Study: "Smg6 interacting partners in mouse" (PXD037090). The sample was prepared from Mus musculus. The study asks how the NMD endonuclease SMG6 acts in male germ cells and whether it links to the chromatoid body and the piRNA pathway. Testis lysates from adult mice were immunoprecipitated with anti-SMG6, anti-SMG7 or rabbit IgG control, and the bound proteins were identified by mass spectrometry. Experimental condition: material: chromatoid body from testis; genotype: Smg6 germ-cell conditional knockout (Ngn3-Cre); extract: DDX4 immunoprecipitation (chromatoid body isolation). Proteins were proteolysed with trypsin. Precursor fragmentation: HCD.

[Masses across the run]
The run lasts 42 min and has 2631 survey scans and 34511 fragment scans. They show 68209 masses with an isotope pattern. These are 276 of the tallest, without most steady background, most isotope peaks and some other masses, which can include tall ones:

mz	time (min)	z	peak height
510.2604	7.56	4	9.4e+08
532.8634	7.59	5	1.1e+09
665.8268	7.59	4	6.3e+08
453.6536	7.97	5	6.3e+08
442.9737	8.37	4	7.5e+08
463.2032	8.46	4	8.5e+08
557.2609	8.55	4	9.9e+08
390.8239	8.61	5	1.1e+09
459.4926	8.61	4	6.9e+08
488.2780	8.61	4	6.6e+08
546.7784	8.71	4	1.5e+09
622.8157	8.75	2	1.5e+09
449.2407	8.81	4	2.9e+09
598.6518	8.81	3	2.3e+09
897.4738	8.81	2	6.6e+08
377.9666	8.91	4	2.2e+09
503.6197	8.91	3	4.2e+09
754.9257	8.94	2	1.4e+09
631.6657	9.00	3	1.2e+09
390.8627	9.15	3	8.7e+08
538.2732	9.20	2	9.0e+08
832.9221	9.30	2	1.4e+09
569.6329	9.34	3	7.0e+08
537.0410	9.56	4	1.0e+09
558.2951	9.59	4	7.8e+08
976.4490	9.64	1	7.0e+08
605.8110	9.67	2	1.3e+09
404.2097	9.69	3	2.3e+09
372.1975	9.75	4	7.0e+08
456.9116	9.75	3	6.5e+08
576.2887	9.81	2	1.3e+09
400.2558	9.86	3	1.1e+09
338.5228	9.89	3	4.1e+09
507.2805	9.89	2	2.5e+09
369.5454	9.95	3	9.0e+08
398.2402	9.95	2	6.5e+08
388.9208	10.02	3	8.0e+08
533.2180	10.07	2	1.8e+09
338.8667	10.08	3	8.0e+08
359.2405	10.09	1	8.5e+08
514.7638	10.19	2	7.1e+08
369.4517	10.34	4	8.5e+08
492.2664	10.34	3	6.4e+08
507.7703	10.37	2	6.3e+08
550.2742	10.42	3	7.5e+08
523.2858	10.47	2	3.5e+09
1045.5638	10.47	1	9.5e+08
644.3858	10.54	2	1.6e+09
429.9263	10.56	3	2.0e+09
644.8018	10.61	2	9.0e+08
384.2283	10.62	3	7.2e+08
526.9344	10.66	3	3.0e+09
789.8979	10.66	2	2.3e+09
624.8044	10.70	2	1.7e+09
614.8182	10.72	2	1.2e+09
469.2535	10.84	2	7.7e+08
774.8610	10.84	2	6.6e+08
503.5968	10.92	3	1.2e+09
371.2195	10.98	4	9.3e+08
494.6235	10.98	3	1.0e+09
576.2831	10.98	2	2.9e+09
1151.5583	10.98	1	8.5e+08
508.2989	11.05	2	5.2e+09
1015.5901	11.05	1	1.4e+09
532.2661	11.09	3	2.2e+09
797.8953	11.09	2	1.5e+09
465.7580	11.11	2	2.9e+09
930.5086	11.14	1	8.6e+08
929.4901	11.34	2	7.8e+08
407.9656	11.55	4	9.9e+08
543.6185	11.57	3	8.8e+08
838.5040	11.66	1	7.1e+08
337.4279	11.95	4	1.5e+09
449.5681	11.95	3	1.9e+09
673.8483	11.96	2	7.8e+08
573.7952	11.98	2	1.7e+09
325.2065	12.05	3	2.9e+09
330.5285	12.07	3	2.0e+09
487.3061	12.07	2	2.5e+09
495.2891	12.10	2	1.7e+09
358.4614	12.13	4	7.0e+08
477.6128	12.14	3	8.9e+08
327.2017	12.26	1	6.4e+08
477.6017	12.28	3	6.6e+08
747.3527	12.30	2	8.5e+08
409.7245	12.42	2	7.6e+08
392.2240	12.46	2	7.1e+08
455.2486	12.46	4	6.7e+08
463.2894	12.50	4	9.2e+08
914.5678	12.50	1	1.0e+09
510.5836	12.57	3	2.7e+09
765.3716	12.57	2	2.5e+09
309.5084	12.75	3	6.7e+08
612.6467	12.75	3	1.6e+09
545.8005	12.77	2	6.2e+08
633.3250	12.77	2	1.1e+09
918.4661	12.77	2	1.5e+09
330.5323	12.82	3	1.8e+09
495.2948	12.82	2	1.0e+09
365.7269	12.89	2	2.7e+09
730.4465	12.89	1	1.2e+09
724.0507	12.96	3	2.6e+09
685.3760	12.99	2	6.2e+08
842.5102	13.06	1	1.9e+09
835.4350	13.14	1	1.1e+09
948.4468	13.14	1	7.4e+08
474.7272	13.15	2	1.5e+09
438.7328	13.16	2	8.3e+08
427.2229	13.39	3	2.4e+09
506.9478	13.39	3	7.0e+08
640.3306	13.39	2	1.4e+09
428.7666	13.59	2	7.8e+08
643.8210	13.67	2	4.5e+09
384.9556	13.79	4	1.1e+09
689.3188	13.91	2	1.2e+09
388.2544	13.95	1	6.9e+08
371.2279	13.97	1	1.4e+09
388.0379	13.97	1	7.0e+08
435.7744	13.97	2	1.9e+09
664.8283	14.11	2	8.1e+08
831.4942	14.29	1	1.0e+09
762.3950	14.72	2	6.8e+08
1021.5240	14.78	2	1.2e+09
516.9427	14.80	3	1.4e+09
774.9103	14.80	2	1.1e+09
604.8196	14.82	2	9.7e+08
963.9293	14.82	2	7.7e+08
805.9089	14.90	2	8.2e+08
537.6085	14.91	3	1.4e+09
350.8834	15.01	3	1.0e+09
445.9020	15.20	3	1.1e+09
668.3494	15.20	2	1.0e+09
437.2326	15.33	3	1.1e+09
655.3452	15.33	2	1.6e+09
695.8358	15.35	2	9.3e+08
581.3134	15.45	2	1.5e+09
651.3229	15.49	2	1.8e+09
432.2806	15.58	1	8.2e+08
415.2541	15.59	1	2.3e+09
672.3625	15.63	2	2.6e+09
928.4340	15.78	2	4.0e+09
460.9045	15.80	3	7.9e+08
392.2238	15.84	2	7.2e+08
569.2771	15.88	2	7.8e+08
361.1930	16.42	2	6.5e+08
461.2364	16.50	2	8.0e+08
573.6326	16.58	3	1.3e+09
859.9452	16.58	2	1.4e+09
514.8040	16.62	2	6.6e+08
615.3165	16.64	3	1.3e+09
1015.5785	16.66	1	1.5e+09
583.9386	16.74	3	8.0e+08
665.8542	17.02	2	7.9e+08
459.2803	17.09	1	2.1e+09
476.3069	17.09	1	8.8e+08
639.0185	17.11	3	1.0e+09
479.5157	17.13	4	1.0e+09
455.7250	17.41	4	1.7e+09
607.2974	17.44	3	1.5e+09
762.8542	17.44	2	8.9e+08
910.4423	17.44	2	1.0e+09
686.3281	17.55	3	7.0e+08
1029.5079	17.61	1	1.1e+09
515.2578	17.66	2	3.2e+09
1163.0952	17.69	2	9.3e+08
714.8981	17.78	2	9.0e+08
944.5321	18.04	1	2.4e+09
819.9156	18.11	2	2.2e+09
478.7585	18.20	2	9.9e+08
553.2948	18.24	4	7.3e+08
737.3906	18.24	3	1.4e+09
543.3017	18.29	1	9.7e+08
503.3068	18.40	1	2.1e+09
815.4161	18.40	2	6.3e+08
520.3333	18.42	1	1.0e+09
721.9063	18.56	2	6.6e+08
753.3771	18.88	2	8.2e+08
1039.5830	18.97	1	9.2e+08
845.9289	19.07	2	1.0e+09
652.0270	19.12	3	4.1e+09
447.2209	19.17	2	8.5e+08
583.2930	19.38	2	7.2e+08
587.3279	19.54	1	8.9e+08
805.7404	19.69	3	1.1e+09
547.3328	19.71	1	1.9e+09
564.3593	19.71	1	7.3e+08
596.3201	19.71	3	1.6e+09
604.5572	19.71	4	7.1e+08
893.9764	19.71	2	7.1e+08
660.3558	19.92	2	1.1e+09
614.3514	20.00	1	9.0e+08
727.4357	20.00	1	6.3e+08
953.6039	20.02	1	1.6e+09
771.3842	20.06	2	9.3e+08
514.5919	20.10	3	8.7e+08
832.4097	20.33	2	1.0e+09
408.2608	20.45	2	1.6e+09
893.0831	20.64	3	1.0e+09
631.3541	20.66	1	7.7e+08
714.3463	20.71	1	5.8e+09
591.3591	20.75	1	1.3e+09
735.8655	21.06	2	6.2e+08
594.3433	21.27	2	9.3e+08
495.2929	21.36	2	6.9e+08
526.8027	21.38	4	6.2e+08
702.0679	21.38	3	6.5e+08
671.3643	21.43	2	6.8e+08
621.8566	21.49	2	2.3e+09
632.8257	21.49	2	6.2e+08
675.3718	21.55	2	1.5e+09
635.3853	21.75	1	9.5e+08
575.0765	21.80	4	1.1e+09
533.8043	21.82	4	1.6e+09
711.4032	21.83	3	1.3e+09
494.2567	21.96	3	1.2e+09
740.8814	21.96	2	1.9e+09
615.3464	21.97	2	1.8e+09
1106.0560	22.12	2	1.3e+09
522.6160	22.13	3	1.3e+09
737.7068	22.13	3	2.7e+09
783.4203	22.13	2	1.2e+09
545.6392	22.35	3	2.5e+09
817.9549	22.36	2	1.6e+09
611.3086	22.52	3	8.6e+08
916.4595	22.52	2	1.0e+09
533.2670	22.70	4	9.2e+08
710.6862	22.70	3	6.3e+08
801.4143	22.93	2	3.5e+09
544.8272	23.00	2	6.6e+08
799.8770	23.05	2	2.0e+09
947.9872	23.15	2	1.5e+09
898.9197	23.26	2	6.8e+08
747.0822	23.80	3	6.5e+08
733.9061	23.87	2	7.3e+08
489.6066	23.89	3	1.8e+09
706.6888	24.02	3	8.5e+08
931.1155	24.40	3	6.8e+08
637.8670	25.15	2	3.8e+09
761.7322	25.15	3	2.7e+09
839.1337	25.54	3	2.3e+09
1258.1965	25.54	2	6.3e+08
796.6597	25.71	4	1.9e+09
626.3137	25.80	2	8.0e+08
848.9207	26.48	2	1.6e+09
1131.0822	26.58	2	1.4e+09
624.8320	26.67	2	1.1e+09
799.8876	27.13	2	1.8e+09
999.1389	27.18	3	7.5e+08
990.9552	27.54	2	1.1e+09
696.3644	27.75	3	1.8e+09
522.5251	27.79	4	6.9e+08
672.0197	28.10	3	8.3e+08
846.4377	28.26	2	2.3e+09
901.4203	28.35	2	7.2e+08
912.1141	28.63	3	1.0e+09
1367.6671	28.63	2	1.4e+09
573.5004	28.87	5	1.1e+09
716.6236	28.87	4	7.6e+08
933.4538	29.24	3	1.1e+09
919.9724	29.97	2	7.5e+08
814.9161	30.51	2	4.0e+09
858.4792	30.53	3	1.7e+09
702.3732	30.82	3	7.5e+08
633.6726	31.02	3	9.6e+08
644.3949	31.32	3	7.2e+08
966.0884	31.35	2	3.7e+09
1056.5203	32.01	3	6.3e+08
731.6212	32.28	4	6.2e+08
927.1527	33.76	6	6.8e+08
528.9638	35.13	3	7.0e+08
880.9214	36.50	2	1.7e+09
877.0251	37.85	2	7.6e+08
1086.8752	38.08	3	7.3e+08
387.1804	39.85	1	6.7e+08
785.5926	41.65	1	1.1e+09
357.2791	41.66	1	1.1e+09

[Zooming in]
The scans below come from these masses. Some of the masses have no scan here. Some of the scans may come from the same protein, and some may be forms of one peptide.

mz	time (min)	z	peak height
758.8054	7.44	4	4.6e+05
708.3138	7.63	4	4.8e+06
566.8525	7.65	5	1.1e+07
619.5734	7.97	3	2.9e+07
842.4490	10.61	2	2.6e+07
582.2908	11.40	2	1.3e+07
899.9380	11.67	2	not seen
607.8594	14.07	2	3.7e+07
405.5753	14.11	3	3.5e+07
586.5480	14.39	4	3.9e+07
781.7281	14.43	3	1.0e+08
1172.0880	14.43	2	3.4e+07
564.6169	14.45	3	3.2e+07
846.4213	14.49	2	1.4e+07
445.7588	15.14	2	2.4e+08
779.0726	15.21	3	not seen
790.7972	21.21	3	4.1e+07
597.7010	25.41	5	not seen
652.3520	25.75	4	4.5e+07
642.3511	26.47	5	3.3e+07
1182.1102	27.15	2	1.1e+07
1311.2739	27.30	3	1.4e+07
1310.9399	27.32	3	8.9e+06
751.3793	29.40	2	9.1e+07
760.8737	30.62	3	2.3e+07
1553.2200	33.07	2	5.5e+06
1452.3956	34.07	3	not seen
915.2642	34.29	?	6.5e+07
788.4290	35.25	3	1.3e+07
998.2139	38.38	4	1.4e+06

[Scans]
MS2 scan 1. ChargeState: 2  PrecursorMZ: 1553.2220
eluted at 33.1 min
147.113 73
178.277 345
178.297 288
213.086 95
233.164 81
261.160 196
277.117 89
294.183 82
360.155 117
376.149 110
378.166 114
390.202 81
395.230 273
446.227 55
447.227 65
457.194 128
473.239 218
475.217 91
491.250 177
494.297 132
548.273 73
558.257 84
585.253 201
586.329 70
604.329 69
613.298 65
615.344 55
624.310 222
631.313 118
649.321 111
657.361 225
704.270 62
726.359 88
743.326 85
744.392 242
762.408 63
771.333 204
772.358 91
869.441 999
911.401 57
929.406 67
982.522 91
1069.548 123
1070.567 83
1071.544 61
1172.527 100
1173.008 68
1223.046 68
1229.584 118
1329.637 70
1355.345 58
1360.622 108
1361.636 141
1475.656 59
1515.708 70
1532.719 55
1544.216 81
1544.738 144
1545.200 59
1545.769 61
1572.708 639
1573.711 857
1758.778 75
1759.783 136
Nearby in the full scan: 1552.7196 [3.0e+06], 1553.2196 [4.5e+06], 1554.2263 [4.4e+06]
Explained peaks:
869.44  y7
1573.71  y13 isotope
1572.71  y13
395.23  y3
744.39  b7-H2O
657.36  y5
473.24  b4-H2O
771.33  PTEEQW internal
585.25  PTEEQ internal
261.16  b2
491.25  b4
1361.64  y11 isotope
1759.78  y14 isotope
494.30  y4
457.19  PTEE internal
1069.55  y9
1229.58  y10
360.16  FET-H2O internal
378.17  FET internal
376.15  PDY internal
1360.62  y11
213.09  PD internal
475.22  PDYV internal
982.52  y8
277.12  FE internal
294.18  y2
390.20  b3
1544.22  parent-NH3++
233.16  a2
1758.78  y14
147.11  y1
1515.71  b13-NH3
586.33  b5-H2O
1329.64  b12-NH3
604.33  b5
762.41  b7
704.27  PDMC(cam)SL internal
1071.54  b10-H2O
1475.66  y12
1532.72  b13
First choice: IFETLGTPTEEQWPDMC(cam)SLPDYVTFK via the M+1 peak
Certainty: almost certain, 99%

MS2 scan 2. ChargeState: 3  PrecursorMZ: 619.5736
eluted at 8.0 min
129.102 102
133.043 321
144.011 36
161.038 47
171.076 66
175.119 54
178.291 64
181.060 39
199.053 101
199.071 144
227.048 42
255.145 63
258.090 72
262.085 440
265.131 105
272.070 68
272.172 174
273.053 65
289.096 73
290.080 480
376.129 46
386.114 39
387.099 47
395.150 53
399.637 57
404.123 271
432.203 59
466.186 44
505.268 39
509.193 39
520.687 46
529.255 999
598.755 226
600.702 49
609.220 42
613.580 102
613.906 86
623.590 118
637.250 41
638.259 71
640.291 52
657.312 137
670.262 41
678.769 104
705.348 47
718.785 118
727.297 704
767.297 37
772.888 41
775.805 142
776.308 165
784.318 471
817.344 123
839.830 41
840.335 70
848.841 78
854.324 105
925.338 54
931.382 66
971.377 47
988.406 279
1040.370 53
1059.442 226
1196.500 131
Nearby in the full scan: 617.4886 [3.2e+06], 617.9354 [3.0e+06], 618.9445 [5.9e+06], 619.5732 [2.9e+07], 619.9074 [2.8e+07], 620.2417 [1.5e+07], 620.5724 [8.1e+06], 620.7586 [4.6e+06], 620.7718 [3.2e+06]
Explained peaks:
529.26  y4
727.30  y12++
290.08  b2
784.32  y13++
262.09  a2
133.04  a1
988.41  y8
404.12  b3
598.76  y10++
1059.44  y9
272.17  y2
776.31  y13-NH3++ isotope
775.81  y13-NH3++
657.31  y5
1196.50  y10
817.34  y6
718.79  y12-NH3++
265.13  y4++
678.77  y11++
848.84  y14++
289.10  C(cam)Q internal
258.09  PC(cam) internal
840.34  y14-NH3++
272.07  b2-H2O
931.38  y7
255.15  y2-NH3
432.20  y3
399.64  b6++
175.12  y1
395.15  PC(cam)H internal
1040.37  b9
640.29  y5-NH3
600.70  b10++
971.38  y8-NH3
387.10  b3-NH3
520.69  b9++
376.13  a3
466.19  PC(cam)HA internal
637.25  PC(cam)HAGN internal
670.26  y11-NH3++
839.83  y14-H2O++
386.11  b3-H2O
509.19  NPC(cam)H internal
First choice: C(cam)ENPC(cam)HAGNC(cam)QPC(cam)PR
Certainty: almost certain, 99%

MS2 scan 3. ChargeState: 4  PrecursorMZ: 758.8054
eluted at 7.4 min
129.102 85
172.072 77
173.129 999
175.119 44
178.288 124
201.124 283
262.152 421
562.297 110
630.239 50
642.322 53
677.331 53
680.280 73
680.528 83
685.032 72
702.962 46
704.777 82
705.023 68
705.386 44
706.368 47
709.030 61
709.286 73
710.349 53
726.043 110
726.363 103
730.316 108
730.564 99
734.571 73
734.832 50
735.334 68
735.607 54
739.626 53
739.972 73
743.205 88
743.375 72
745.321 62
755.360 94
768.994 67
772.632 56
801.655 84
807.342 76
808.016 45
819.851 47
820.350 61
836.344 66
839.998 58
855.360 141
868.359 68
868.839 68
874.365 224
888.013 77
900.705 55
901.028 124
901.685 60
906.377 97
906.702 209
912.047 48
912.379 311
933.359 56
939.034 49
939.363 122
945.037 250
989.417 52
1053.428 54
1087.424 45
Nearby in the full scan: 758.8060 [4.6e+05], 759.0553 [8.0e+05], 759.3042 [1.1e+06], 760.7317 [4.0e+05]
Explained peaks:
173.13  a2
262.15  y2
201.12  b2
906.70  y25+++
562.30  y5
868.36  y15++
677.33  y6
989.42  y9-H3PO4
630.24  y11++
1087.42  y9
175.12  y1
First choice: SLNGGSDAQESNHPQHNGDS(ph)NEDGKDSR
Certainty: more likely than not, 65%
Could also be: SLNGGSDAQES(ph)NHPQHNGDSNEDGKDSR [less likely, 5%]
Localization is not certain.

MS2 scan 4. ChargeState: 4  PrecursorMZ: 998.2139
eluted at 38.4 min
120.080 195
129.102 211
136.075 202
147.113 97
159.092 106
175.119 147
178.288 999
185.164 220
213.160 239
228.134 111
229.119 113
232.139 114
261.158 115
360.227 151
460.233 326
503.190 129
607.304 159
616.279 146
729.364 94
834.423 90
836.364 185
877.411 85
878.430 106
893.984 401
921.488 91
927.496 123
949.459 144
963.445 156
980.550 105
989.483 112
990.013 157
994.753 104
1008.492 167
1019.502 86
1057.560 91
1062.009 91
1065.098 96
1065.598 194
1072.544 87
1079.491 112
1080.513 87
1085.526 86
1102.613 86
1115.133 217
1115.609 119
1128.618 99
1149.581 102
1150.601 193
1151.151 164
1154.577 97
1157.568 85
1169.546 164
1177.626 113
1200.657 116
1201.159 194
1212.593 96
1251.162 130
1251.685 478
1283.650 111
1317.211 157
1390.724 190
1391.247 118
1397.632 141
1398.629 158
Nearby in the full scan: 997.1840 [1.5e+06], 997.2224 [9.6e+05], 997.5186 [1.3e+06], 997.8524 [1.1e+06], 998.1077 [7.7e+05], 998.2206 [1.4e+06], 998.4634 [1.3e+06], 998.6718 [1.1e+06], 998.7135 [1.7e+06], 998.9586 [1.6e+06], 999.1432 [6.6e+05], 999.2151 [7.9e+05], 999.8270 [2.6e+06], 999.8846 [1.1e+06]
Explained peaks:
460.23  y4
136.08  imm(Y)
120.08  imm(F)
836.36  y7
1169.55  y10
607.30  y5
1398.63  y13 isotope
963.45  b9
175.12  y1
616.28  b6
949.46  y8
1397.63  y13
503.19  b5
232.14  y2
228.13  AGV internal
729.36  b7
First choice: DC(cam)AGVILYAAEC(cam)ATQVALDGIQC(cam)LGGNGYINDFPMGR
Certainty: highly likely, 90%

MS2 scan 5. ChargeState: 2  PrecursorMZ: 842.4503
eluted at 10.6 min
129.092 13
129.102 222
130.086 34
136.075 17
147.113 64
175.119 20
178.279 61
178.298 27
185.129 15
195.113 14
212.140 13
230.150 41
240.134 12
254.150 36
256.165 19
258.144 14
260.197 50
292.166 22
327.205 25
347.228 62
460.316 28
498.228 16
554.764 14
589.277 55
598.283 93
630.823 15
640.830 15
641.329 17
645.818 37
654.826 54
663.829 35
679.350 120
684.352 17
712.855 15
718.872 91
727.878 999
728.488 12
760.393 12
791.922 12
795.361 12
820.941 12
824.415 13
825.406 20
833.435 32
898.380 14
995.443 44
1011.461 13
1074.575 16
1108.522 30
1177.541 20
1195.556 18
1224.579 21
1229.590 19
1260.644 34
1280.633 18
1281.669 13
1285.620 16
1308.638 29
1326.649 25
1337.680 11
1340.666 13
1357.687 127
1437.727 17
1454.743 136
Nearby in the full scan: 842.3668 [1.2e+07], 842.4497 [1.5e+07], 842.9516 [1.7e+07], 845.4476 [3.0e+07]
Explained peaks:
727.88  y13++
129.10  y1-H2O
1454.74  y13
1357.69  y12
679.35  y12++
718.87  y13-H2O++
147.11  y1
347.23  y3
260.20  y2
230.15  b2
1260.64  y11
130.09  y1-NH3
833.44  parent-H2O++
460.32  y4
327.21  b3
1224.58  b11
1437.73  y13-NH3
1074.58  y9
630.82  y11++
712.86  b13++
195.11  PP internal
212.14  b2-H2O
1340.67  y12-NH3
760.39  b14-H2O++
791.92  y14++
1337.68  b12
First choice: TKPPGEEREAEISLK
Certainty: almost certain, 99%

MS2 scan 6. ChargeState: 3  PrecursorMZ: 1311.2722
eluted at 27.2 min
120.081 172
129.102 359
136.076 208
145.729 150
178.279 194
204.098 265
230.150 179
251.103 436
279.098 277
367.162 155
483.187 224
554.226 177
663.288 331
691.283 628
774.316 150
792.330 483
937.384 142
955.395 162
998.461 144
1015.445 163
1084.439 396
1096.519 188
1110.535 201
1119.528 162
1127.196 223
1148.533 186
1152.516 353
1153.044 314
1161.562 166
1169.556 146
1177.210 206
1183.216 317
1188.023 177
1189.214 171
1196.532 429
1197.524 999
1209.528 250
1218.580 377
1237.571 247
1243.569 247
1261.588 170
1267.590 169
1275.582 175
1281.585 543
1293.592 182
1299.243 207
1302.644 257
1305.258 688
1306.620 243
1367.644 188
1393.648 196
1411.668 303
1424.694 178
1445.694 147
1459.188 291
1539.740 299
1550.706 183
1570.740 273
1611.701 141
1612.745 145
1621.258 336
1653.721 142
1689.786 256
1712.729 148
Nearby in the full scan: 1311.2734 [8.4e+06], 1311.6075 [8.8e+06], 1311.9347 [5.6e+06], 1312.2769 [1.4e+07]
Explained peaks:
1197.52  b10
1305.26  parent-H2O+++
691.28  b6
792.33  b7
251.10  a2
1084.44  b9
1218.58  b21++
1621.26  y30++
663.29  a6
1411.67  b12
1539.74  b13
1459.19  b25++
279.10  b2
1570.74  y29++
204.10  y2
1689.79  y31++
1209.53  y13
483.19  b4
136.08  imm(Y)
1110.54  b19++
1393.65  b12-H2O
1550.71  b28-H2O++
230.15  TK internal
1424.69  y27++
1188.02  y23-H2O++
554.23  b5
120.08  imm(F)
1015.45  y11
955.40  b8
367.16  y3
774.32  b7-H2O
1712.73  y17
1169.56  y33+++
1612.75  y30-NH3++
937.38  b8-H2O
First choice: DYFGAHTYELLTKPGEFIHTN(deam)WTGHGGSVSSSSYNA
Certainty: more likely than not, 80%
Could also be: DYFGAHTYELLTKPGEFIHTNWTGHGGSVSSSSYNA via the M+1 peak [less likely, 5%]
Either deamidation, or the instrument picked a heavier isotope.

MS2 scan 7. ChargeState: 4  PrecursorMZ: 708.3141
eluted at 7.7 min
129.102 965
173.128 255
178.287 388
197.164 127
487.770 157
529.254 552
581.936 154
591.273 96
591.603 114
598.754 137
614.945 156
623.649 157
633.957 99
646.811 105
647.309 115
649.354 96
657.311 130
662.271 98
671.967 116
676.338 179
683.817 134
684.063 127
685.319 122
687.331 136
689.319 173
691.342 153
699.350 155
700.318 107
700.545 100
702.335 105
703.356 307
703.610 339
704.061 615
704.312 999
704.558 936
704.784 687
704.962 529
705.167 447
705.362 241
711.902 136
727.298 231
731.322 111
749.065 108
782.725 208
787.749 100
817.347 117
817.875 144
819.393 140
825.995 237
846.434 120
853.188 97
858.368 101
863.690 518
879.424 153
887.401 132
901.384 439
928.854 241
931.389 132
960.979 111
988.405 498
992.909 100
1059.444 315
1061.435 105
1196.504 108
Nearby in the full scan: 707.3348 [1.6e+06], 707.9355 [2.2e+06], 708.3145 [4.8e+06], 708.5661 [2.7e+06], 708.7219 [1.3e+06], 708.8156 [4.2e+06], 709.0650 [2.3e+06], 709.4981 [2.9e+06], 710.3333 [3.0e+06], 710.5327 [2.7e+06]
Against scan 2, this peptide measures about 973.53 Da heavier. The peaks in common include that scan's y5, y6, y7, y8, y9, y10, y10++ and y12++.
Explained peaks:
704.31  parent-NH3++++ isotope
704.56  parent-NH3++++ 2nd isotope
704.06  parent-NH3++++
529.25  y4
863.69  y21+++
988.41  y8
901.38  y22+++
1059.44  y9
928.85  y15++
826.00  y20+++
727.30  y12++
689.32  b11++
487.77  b8++
614.95  b15+++
817.88  b13++
598.75  y10++
931.39  y7
657.31  y5
846.43  b7
817.35  y6
671.97  b17+++
591.60  b14+++ isotope
1196.50  y10
1061.44  y17++
992.91  y16++
633.96  b16+++
662.27  y16+++
591.27  b14+++
First choice: KLLC(cam)GHHKC(cam)ENPC(cam)HAGNC(cam)QPC(cam)PR
Certainty: almost certain, 99%

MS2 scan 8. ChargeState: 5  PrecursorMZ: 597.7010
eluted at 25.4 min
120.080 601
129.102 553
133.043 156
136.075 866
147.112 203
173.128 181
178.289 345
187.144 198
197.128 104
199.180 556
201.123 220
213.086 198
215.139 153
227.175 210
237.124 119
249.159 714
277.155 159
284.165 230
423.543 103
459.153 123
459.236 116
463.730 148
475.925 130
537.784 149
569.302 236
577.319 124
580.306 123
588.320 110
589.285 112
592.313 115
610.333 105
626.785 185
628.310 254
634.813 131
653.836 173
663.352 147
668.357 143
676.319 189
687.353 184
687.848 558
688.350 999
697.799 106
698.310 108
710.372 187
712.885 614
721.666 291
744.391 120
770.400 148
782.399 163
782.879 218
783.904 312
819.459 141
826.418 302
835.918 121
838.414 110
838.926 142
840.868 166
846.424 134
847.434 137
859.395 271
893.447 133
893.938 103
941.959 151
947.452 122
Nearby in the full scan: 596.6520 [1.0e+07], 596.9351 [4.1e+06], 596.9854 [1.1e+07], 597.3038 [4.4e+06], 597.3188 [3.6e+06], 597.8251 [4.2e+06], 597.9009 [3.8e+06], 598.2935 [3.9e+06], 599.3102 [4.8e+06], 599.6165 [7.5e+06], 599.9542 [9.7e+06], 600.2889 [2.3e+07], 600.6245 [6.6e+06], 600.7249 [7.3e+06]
Explained peaks:
136.08  imm(Y)
249.16  a2
712.89  y13++
120.08  imm(F)
129.10  y1-H2O
826.42  b8
628.31  y17+++
569.30  y5
147.11  y1
277.16  b2
941.96  y17++
770.40  y14++
459.15  PDMD internal
835.92  y15++
610.33  PERVGA internal
First choice: YIANLGHGLYPDMDPERVGAFVDAVHK
Certainty: highly likely, 90%

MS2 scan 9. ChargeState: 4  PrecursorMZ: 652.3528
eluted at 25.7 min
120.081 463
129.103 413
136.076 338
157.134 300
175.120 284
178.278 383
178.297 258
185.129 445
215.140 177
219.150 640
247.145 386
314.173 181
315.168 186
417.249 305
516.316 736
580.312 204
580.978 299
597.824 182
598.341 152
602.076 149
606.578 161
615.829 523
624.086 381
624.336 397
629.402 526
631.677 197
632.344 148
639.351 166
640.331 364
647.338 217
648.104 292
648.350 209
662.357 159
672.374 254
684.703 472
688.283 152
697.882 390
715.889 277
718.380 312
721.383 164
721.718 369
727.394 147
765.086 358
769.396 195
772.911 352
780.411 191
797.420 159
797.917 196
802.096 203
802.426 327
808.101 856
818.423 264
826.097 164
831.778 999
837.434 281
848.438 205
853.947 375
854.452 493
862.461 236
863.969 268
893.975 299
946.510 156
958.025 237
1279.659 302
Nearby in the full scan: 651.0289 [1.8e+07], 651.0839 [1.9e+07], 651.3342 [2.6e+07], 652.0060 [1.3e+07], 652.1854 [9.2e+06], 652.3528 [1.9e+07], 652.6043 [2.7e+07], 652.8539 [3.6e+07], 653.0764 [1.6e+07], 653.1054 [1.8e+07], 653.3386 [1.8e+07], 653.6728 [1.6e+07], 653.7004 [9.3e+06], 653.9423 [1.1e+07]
Explained peaks:
831.78  y21+++
808.10  y20+++
615.83  y10++
684.70  y17+++
185.13  b2
624.34  y21++++ isotope
624.09  y21++++
765.09  y19+++
772.91  y13++
157.13  a2
893.98  y15++
648.10  parent-NH3++++
175.12  y1
837.43  y14++
715.89  y12++
672.37  y11++
958.03  y16++
648.35  parent-NH3++++ isotope
580.31  y9++
780.41  b14-NH3++
315.17  NSL internal
314.17  b3
632.34  b11++
727.39  y18+++
First choice: IAELQHKLENSLAELEQLRESR
Certainty: almost certain, 99%

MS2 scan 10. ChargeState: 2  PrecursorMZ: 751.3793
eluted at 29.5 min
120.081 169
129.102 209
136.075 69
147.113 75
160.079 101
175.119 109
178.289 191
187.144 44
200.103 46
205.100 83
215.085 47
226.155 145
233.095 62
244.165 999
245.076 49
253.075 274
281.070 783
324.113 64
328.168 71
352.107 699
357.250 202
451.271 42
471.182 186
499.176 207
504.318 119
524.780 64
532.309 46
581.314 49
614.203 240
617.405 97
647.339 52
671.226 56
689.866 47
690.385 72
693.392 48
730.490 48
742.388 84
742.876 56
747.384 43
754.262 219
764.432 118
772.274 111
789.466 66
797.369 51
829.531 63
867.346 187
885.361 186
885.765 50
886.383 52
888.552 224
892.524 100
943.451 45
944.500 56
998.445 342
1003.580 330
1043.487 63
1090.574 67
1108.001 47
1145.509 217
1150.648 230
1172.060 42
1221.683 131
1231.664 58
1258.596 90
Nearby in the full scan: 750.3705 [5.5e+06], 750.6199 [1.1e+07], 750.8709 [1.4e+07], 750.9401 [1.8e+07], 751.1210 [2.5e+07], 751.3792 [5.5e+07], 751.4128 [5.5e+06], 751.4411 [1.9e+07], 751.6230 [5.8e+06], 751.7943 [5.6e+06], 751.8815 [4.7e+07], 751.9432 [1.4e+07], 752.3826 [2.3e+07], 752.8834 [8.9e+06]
Explained peaks:
244.17  y2
129.10  y1-H2O
226.16  y2-H2O
1258.60  b12
147.11  y1
1043.49  b10
742.88  parent-NH3++
First choice: KATDTDPSQVSQPK
Certainty: about even, 60%

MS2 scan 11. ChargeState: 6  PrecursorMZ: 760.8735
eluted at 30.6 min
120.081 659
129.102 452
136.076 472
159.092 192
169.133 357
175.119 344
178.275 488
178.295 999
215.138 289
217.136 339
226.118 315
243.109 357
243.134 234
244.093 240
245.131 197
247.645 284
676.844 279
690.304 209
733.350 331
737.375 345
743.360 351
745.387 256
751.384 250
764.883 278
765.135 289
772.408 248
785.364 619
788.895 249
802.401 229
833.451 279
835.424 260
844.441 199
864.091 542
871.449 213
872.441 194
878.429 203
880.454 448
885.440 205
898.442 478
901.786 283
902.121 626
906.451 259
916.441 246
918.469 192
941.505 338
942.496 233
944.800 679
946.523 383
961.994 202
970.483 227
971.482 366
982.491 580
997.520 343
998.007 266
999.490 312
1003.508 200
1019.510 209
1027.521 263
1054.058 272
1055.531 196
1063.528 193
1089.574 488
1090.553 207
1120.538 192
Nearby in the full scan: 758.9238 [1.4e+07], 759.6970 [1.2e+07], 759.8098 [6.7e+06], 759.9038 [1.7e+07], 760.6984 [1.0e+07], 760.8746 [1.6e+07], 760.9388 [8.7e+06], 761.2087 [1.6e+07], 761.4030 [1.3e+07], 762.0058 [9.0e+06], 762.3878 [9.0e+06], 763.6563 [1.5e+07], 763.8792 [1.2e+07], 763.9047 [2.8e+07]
Explained peaks:
944.80  y22+++
120.08  imm(F)
902.12  y21+++ isotope
785.36  b6
982.49  y23+++
864.09  y20+++
898.44  b7
136.08  imm(Y)
175.12  y1
999.49  b8
247.65  y3++
901.79  y21+++
First choice: C(cam)LRPEELTNQMNQIEISVQHEQLEERFQELVEDYRR via the M+1 peak
Certainty: more likely than not, 65%
Could also be: C(cam)LRPEELTNQMN(deam)QIEISVQHEQLEERFQELVEDYRR [less likely, 5%]
Either deamidation, or the instrument picked a heavier isotope.

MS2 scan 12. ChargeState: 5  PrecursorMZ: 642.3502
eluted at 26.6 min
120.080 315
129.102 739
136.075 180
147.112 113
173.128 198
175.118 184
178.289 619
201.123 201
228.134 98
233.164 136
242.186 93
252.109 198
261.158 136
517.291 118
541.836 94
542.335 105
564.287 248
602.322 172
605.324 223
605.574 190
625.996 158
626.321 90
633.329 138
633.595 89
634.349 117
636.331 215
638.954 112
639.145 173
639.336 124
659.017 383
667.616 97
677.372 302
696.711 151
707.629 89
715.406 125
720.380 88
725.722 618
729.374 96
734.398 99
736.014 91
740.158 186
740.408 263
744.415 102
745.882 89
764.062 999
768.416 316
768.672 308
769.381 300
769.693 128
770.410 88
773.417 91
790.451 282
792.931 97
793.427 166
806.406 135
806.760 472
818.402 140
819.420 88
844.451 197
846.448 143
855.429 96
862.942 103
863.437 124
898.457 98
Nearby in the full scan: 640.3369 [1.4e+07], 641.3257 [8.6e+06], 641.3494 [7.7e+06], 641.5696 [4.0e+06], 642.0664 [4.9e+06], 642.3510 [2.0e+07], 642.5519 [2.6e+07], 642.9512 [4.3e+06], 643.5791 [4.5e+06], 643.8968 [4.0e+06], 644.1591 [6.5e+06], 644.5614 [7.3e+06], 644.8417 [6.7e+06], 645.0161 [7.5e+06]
Explained peaks:
764.06  y19+++
725.72  y18+++
806.76  y20+++
659.02  y16+++
120.08  imm(F)
677.37  b6
790.45  b7
564.29  b5
252.11  b2
844.45  y21+++
175.12  y1
626.00  y15+++
696.71  y17+++
517.29  b9++
734.40  y6
773.42  b20+++
First choice: HNIQALLKDSIVQLC(cam)TTRPERPMAFLR
Certainty: highly likely, 90%

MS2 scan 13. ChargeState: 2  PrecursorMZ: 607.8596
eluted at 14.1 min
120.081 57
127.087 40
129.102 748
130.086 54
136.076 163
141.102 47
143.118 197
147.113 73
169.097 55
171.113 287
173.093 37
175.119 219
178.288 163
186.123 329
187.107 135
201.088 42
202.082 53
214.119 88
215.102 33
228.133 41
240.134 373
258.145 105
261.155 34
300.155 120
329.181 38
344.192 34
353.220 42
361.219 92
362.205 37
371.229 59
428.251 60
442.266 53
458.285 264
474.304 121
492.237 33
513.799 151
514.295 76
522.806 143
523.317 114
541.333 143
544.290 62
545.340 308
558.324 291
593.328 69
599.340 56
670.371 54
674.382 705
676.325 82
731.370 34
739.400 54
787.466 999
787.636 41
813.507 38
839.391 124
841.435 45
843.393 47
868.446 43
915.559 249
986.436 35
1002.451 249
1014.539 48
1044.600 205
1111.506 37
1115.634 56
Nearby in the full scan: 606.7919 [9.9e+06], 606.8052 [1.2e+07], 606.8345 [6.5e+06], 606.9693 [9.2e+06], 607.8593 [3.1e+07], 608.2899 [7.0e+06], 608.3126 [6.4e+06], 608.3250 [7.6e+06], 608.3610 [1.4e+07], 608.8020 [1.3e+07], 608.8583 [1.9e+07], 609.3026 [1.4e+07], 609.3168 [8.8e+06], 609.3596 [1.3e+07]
Explained peaks:
787.47  y7
674.38  y6
240.13  EK-H2O internal
545.34  y5
558.32  y10++
171.11  b2
458.29  y8++
915.56  y8
175.12  y1
1044.60  y9
143.12  a2
513.80  y9-H2O++
522.81  y9++
541.33  b5
187.11  SV internal
474.30  y4
300.16  b3
258.15  EK internal
361.22  y3
514.30  y9-NH3++
428.25  b4
371.23  EKL internal
1115.63  y10
599.34  parent-NH3++
169.10  SV-H2O internal
670.37  b6
442.27  AEKL internal
201.09  AE internal
353.22  EKL-H2O internal
329.18  y6-NH3++
173.09  AE-CO internal
362.21  b7-H2O++
344.19  y3-NH3
First choice: VAEKLEALSVR
Certainty: almost certain, 99%

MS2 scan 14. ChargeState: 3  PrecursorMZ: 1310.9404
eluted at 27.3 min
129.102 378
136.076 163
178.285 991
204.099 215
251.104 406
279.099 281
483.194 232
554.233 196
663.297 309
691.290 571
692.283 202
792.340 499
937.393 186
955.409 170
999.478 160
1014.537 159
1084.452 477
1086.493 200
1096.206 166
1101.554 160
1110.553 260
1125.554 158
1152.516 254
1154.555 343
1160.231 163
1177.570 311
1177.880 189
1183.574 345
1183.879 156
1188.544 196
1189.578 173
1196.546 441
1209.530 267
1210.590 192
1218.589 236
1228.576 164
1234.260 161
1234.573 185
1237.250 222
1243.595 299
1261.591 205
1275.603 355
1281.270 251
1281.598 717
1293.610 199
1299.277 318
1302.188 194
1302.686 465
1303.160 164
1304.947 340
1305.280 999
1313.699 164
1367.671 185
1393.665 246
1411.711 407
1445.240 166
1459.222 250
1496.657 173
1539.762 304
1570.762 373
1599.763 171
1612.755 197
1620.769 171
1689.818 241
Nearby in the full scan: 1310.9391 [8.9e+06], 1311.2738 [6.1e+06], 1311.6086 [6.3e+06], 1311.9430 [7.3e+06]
Explained peaks:
1305.28  parent-NH3+++
691.29  b6
792.34  b7
1084.45  b9
1196.55  y23++
251.10  a2
1304.95  parent-H2O+++
663.30  a6
1539.76  b13
279.10  b2
1209.53  y13
1110.55  b19++
1152.52  y12
1393.67  b12-H2O
483.19  b4
204.10  y2
554.23  b5
937.39  b8-H2O
1367.67  y26++
1496.66  y15
1620.77  y30++
1599.76  b29-H2O++
955.41  b8
136.08  imm(Y)
1101.55  b19-H2O++
First choice: DYFGAHTYELLTKPGEFIHTNWTGHGGSVSSSSYNA
Certainty: highly likely, 90%

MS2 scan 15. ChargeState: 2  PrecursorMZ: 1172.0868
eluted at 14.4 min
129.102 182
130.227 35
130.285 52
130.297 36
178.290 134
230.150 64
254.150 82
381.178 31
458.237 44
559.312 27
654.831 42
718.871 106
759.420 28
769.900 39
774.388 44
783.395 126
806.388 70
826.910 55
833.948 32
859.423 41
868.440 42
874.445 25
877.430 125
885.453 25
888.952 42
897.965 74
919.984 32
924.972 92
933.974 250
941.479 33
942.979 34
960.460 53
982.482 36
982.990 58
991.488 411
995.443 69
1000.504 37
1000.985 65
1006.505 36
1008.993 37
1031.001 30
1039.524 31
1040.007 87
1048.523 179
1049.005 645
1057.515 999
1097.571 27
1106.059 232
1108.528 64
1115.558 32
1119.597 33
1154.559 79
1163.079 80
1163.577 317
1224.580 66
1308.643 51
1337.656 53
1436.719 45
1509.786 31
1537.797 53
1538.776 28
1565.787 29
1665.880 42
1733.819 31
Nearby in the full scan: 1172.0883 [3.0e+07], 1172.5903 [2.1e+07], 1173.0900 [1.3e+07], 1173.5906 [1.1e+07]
Against scan 5, this peptide measures about 659.27 Da heavier. The peaks in common include that scan's b2, b11 and b12. Shifted by that mass, divided by the ion's charge: scan 5's y1 to 806.39 (y7 here), y3 to 1006.51 (y9 here), y4 to 1119.60 (y10 here), y11++ to 960.46 (y17++ here), y12++ to 1008.99 (y18++ here).
Explained peaks:
1057.52  y19++
1049.01  y19-NH3++
1163.58  parent-NH3++
1106.06  b20++
1163.08  parent-H2O++
897.97  b16++
806.39  y7
1224.58  b11
230.15  b2
982.99  b18-H2O++
1537.80  b14
960.46  y17++
1337.66  b12
888.95  b16-H2O++
1665.88  b15
1008.99  y18++
1006.51  y9
941.48  b17++
1119.60  y10
381.18  PPGE internal
1509.79  a14
First choice: TKPPGEEREAEISLKESTLDN
Certainty: almost certain, 99%

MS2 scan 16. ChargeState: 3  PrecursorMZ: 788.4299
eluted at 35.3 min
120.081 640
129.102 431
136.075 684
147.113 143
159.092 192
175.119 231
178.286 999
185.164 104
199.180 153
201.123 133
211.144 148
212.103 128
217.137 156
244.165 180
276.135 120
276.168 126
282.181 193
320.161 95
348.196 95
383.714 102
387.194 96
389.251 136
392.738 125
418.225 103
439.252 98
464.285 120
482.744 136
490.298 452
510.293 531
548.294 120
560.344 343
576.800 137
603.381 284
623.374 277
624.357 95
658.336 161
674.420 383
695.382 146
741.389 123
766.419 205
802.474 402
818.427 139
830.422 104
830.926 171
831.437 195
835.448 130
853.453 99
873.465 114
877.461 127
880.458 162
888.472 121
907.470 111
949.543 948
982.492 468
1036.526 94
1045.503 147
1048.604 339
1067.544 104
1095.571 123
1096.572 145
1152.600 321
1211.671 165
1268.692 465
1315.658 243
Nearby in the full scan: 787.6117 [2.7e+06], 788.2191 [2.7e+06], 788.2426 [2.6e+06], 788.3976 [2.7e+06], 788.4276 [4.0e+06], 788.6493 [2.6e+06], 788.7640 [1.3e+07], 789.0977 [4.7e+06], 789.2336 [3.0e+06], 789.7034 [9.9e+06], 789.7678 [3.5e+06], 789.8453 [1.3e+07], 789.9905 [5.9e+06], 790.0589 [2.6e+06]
Explained peaks:
949.54  y8
136.08  imm(Y)
120.08  imm(F)
982.49  b10
1268.69  y11
490.30  y4
802.47  y7
674.42  y6
1048.60  y9
1152.60  b12
603.38  y5
1315.66  b13
175.12  y1
766.42  b8
1211.67  y10
658.34  b13++
695.38  b7
1096.57  b11 isotope
576.80  b12++
482.74  b10-H2O++
389.25  y3
835.45  b9-H2O
276.17  y2
392.74  y7-H2O++
1095.57  b11
276.14  FQ internal
548.29  b11++
418.23  b9-H2O++
383.71  b8++
853.45  b9
320.16  GYV internal
348.20  b7++
First choice: LRDPAAAASELGYVFQAITLTR
Certainty: almost certain, 99%

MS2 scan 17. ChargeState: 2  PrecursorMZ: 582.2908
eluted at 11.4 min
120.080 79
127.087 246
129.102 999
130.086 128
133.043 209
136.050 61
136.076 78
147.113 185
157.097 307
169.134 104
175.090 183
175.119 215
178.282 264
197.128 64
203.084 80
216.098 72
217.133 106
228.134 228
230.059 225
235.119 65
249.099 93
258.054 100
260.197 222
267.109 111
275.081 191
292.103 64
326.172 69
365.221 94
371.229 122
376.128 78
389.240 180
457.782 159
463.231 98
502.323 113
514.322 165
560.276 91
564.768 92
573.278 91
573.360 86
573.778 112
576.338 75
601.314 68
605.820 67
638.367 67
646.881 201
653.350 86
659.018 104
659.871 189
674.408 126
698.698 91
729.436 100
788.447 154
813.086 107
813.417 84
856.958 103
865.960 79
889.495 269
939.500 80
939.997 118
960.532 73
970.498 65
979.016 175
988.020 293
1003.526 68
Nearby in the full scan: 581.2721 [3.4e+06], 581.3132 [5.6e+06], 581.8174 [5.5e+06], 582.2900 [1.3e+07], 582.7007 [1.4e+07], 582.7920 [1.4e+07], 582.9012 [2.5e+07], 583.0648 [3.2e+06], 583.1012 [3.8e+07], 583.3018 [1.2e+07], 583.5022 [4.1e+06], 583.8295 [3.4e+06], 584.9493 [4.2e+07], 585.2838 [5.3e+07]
Explained peaks:
129.10  y1-H2O
889.50  y8
260.20  y2
133.04  a1
275.08  b2
147.11  y1
389.24  y3
788.45  y7
130.09  y1-NH3
674.41  y6
371.23  y3-H2O
502.32  y4
573.78  parent-NH3++
258.05  b2-NH3
573.36  y5
376.13  b3
First choice: C(cam)NTNTAIELK
Certainty: almost certain, 99%

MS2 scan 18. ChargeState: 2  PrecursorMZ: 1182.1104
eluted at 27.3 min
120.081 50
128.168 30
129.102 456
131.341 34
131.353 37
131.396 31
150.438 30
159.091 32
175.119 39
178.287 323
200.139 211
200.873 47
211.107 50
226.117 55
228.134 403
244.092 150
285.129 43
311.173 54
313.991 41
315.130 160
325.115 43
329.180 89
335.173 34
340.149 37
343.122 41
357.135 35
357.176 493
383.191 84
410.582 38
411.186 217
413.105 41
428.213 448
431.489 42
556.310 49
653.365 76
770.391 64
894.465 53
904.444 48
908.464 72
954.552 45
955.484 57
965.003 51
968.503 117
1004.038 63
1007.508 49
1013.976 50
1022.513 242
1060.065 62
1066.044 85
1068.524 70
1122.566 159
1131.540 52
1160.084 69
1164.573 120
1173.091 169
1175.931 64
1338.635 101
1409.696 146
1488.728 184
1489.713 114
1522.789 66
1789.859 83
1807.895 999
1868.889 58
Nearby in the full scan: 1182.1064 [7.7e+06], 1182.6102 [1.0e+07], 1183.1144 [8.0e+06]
Explained peaks:
1807.90  y17
357.18  b3
428.21  b4
228.13  b2
1022.51  b19++
411.19  b4-NH3
200.14  a2
1173.09  parent-H2O++
315.13  NEA internal
1122.57  b21++
244.09  NE internal
1409.70  y13
968.50  y18++
1338.64  y12
329.18  a3
1066.04  b20++
653.37  b6
908.46  b17++
1522.79  y14
1004.04  y19++
965.00  b18++
211.11  b2-NH3
556.31  b5
904.44  y17++
340.15  b3-NH3
First choice: LNEAKPSTIATSMRDSLIDSLT
Certainty: almost certain, 99%

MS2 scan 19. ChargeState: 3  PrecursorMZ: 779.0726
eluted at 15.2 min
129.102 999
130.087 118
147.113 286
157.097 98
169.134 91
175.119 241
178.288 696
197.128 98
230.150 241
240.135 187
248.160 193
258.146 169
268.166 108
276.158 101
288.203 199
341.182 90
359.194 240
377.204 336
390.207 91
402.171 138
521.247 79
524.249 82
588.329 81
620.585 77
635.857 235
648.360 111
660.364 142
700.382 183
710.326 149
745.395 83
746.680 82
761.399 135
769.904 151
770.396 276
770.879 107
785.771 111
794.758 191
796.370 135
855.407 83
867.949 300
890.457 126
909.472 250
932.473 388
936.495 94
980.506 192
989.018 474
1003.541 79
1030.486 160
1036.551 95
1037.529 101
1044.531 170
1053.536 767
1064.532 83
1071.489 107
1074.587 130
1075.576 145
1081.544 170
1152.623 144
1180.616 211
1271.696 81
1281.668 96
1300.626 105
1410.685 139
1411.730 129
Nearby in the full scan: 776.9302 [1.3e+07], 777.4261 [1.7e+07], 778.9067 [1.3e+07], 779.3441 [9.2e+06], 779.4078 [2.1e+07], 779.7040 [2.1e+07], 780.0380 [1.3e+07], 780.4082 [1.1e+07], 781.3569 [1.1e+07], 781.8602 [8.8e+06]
Explained peaks:
1053.54  y18++
989.02  y17++
932.47  y16++
867.95  y15++
230.15  b2
175.12  y1
359.19  b3
980.51  y17-NH3++
1044.53  y18-H2O++
660.36  y11++
936.50  y8
341.18  b3-H2O
745.40  y19+++
First choice: TKELETAQDRNLGIQSQFTR
Certainty: highly likely, 90%

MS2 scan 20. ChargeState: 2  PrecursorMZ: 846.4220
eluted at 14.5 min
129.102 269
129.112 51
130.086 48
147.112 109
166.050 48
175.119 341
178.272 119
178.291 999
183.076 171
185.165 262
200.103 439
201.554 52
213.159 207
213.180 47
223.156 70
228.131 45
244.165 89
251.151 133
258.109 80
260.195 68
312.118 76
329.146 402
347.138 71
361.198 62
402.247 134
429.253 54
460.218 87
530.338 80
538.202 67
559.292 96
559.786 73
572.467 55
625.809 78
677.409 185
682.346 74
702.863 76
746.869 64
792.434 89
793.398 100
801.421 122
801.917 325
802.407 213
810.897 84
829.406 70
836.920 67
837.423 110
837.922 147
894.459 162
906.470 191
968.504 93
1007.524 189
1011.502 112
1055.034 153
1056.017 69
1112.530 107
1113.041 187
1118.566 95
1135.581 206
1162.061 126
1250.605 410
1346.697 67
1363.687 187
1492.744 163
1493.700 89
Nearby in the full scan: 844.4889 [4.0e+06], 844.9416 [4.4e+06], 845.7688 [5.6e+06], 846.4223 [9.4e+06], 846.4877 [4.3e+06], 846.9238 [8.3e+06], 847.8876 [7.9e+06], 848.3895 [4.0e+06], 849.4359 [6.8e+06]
Explained peaks:
200.10  b2
1250.61  y10
329.15  b3
175.12  y1
1135.58  y9
906.47  y7
1007.52  y8
1363.69  y11
677.41  y5
183.08  b2-NH3
1492.74  y12
837.92  parent-H2O++ isotope
402.25  y3
837.42  parent-H2O++
559.29  y9-H2O++
1118.57  y9-NH3
792.43  y6
810.90  y13++
530.34  y4
258.11  QE internal
625.81  y10++
312.12  b3-NH3
682.35  y11++
559.79  y9-NH3++
746.87  y12++
129.11  imm(R)
228.13  NL internal
First choice: AQEIDQTNDFKNLR
Certainty: almost certain, 99%

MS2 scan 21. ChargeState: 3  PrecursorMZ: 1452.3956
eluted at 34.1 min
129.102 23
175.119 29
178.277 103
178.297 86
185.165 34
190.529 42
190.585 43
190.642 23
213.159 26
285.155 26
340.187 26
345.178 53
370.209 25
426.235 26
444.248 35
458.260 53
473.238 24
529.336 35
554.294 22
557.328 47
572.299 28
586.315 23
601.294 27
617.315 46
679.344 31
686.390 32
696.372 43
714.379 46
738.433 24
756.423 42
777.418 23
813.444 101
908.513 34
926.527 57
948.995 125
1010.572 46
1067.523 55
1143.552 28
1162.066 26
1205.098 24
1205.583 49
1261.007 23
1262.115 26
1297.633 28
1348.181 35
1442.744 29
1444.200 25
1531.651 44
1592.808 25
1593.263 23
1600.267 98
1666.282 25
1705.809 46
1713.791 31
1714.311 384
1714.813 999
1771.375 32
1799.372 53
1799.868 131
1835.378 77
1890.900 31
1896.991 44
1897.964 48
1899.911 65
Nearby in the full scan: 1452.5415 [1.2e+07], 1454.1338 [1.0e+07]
Explained peaks:
1714.81  y29++ isotope
1714.31  y29++
1799.87  y31++ isotope
949.00  y16++
813.44  b9
1600.27  y27++
926.53  b10
458.26  b5
345.18  STGV internal
1799.37  y31++
557.33  b6
1010.57  y9
1705.81  y29-NH3++
1896.99  y16
756.42  b8
529.34  a6
908.51  b10-H2O
185.17  a2
175.12  y1
213.16  b2
285.16  GVQ internal
370.21  QAGI internal
1205.10  y20++
First choice: VISTGVQAGIPMPC(cam)FTTALSFYDGYRHEMLPANLIQAQR via the M+2 peak
Certainty: more likely than not, 65%
Could also be: VISTGVQAGIPMPC(cam)FTTALSFYDGYRHEMLPAN(deam)LIQAQR via the M+1 peak [less likely, 15%]; VISTGVQAGIPMPC(cam)FTTALSFYDGYRHEMLPANLIQAQ(deam)R via the M+1 peak [less likely, 5%]; VISTGVQAGIPMPC(cam)FTTALSFYDGYRHEMLPANLIQ(deam)AQR via the M+1 peak [less likely, 5%]
Either deamidation, or the instrument picked a heavier isotope.

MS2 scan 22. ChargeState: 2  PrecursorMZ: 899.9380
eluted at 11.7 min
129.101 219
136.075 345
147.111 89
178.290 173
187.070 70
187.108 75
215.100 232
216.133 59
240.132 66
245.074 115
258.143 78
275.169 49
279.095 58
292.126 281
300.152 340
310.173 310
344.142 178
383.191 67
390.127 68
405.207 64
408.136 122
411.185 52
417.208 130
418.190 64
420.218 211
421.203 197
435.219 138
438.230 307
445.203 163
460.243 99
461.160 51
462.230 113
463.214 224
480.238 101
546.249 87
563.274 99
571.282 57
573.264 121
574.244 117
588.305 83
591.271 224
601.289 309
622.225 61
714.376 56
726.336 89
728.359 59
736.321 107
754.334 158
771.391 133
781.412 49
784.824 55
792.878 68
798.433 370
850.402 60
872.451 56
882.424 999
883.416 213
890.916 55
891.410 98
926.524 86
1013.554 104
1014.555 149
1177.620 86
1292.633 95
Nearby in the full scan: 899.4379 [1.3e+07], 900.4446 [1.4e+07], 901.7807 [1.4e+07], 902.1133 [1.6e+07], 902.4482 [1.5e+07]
Explained peaks:
798.43  y7
136.08  imm(Y)
215.10  b2
129.10  y1-H2O
344.14  b3
1014.56  y9 isotope
408.14  DEY internal
1013.55  y9
460.24  y4
891.41  parent-NH3++ isotope
147.11  y1
926.52  y8
588.31  y5
258.14  y2-NH3
187.11  a2
390.13  DEY-H2O internal
622.23  b5
571.28  y5-NH3
890.92  parent-NH3++
275.17  y2
781.41  y7-NH3
First choice: VDEYDYSKPIQGQQK via the M+1 peak
Certainty: highly likely, 90%

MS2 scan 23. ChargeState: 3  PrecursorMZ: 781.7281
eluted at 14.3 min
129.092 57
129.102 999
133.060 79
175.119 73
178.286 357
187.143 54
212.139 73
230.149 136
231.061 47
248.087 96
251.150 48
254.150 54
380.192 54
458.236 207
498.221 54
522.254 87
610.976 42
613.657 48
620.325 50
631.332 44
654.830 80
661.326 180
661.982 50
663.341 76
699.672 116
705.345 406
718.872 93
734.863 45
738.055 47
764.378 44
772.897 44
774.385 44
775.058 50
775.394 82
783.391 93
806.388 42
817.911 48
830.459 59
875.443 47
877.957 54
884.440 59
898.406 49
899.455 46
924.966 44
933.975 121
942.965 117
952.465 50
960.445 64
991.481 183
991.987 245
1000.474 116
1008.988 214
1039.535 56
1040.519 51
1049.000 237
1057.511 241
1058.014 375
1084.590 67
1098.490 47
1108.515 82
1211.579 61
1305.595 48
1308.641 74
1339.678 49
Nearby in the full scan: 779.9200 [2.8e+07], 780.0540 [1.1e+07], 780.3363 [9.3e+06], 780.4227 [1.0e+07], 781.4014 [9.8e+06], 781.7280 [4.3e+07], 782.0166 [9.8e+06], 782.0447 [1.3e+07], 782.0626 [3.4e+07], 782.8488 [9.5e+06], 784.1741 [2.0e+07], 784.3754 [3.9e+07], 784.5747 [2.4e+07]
The same neutral mass as scan 15, in a different charge state and at about the same time. The peaks in common include scan 15's b2, y7, y18++ and y19++.
Explained peaks:
705.35  y19+++
1058.01  y19++ isotope
1057.51  y19++
1049.00  y19-NH3++
1008.99  y18++
230.15  b2
1000.47  y18-NH3++
248.09  y2
133.06  y1
212.14  b2-H2O
1039.54  b19-H2O++
231.06  y2-NH3
806.39  y7
First choice: TKPPGEEREAEISLKESTLDN
Certainty: highly likely, 90%

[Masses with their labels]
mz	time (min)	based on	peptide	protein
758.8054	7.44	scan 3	SLNGGSDAQESNHPQHNGDS(ph)NEDGKDSR (uncertain)	Psip1, if the peptide is right
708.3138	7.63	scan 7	KLLC(cam)GHHKC(cam)ENPC(cam)HAGNC(cam)QPC(cam)PR	Nfxl1
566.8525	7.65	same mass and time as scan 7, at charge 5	KLLC(cam)GHHKC(cam)ENPC(cam)HAGNC(cam)QPC(cam)PR	Nfxl1
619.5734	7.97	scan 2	C(cam)ENPC(cam)HAGNC(cam)QPC(cam)PR	Nfxl1
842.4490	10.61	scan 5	TKPPGEEREAEISLK	Psip1
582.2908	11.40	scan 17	C(cam)NTNTAIELK	Hat1
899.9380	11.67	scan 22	VDEYDYSKPIQGQQK via the M+1 peak	-
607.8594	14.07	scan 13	VAEKLEALSVR	Ranbp1
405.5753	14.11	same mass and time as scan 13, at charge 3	VAEKLEALSVR	Ranbp1
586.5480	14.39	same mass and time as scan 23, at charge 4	TKPPGEEREAEISLKESTLDN	Psip1
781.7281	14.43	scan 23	TKPPGEEREAEISLKESTLDN	Psip1
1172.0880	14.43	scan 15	TKPPGEEREAEISLKESTLDN	Psip1
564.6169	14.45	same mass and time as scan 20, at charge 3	AQEIDQTNDFKNLR	Ivd
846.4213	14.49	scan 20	AQEIDQTNDFKNLR	Ivd
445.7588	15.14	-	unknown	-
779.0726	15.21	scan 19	TKELETAQDRNLGIQSQFTR	Tpr
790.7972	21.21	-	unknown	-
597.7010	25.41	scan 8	YIANLGHGLYPDMDPERVGAFVDAVHK	Urod
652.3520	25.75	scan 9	IAELQHKLENSLAELEQLRESR	Tpr
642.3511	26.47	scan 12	HNIQALLKDSIVQLC(cam)TTRPERPMAFLR	Prkar1a
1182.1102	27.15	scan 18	LNEAKPSTIATSMRDSLIDSLT	Eif6
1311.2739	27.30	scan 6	DYFGAHTYELLTKPGEFIHTN(deam)WTGHGGSVSSSSYNA (uncertain)	Pgd
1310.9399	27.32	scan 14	DYFGAHTYELLTKPGEFIHTNWTGHGGSVSSSSYNA	Pgd
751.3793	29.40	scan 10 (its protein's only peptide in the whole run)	KATDTDPSQVSQPK (uncertain)	Emilin2, if the peptide is right (rests on one peptide)
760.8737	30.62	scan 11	C(cam)LRPEELTNQMNQIEISVQHEQLEERFQELVEDYRR via the M+1 peak (uncertain)	Hat1, if the peptide is right
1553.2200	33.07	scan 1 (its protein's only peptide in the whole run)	IFETLGTPTEEQWPDMC(cam)SLPDYVTFK via the M+1 peak	Cdk7 (rests on one peptide)
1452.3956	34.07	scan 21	VISTGVQAGIPMPC(cam)FTTALSFYDGYRHEMLPANLIQAQR via the M+2 peak (uncertain)	Pgd
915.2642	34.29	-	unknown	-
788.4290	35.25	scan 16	LRDPAAAASELGYVFQAITLTR	Urod
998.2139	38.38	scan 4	DC(cam)AGVILYAAEC(cam)ATQVALDGIQC(cam)LGGNGYINDFPMGR	Ivd

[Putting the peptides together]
- Scans 2 and 7: 2 peptides of Nuclear transcription factor, X-box binding-like 1 (Nfxl1, E9Q8I7). These scans cover residues 322-344 of its 918 residues.
- Scans 4 and 20: 2 peptides of Isovaleryl-CoA dehydrogenase, mitochondrial (Ivd, Q9JHI5). These scans cover residues 66-79 and 357-393 of its 424 residues.
- Scans 5, 15 and 23: 2 peptides of PC4 and SFRS1-interacting protein (Psip1, Q99JF8). These scans cover residues 508-528 of its 528 residues. Scan 3 may belong here too.
- Scans 6, 14 and 21: 2 peptides of 6-phosphogluconate dehydrogenase, decarboxylating (Pgd, Q9DCD0). These scans cover residues 409-483 of its 483 residues.
- Scans 8 and 16: 2 peptides of Uroporphyrinogen decarboxylase (Urod, P70697). These scans cover residues 121-142 and 333-359 of its 367 residues.
- Scans 9 and 19: 2 peptides of Nucleoprotein TPR (Tpr, F6ZDS4). These scans cover residues 170-189 and 650-671 of its 2431 residues.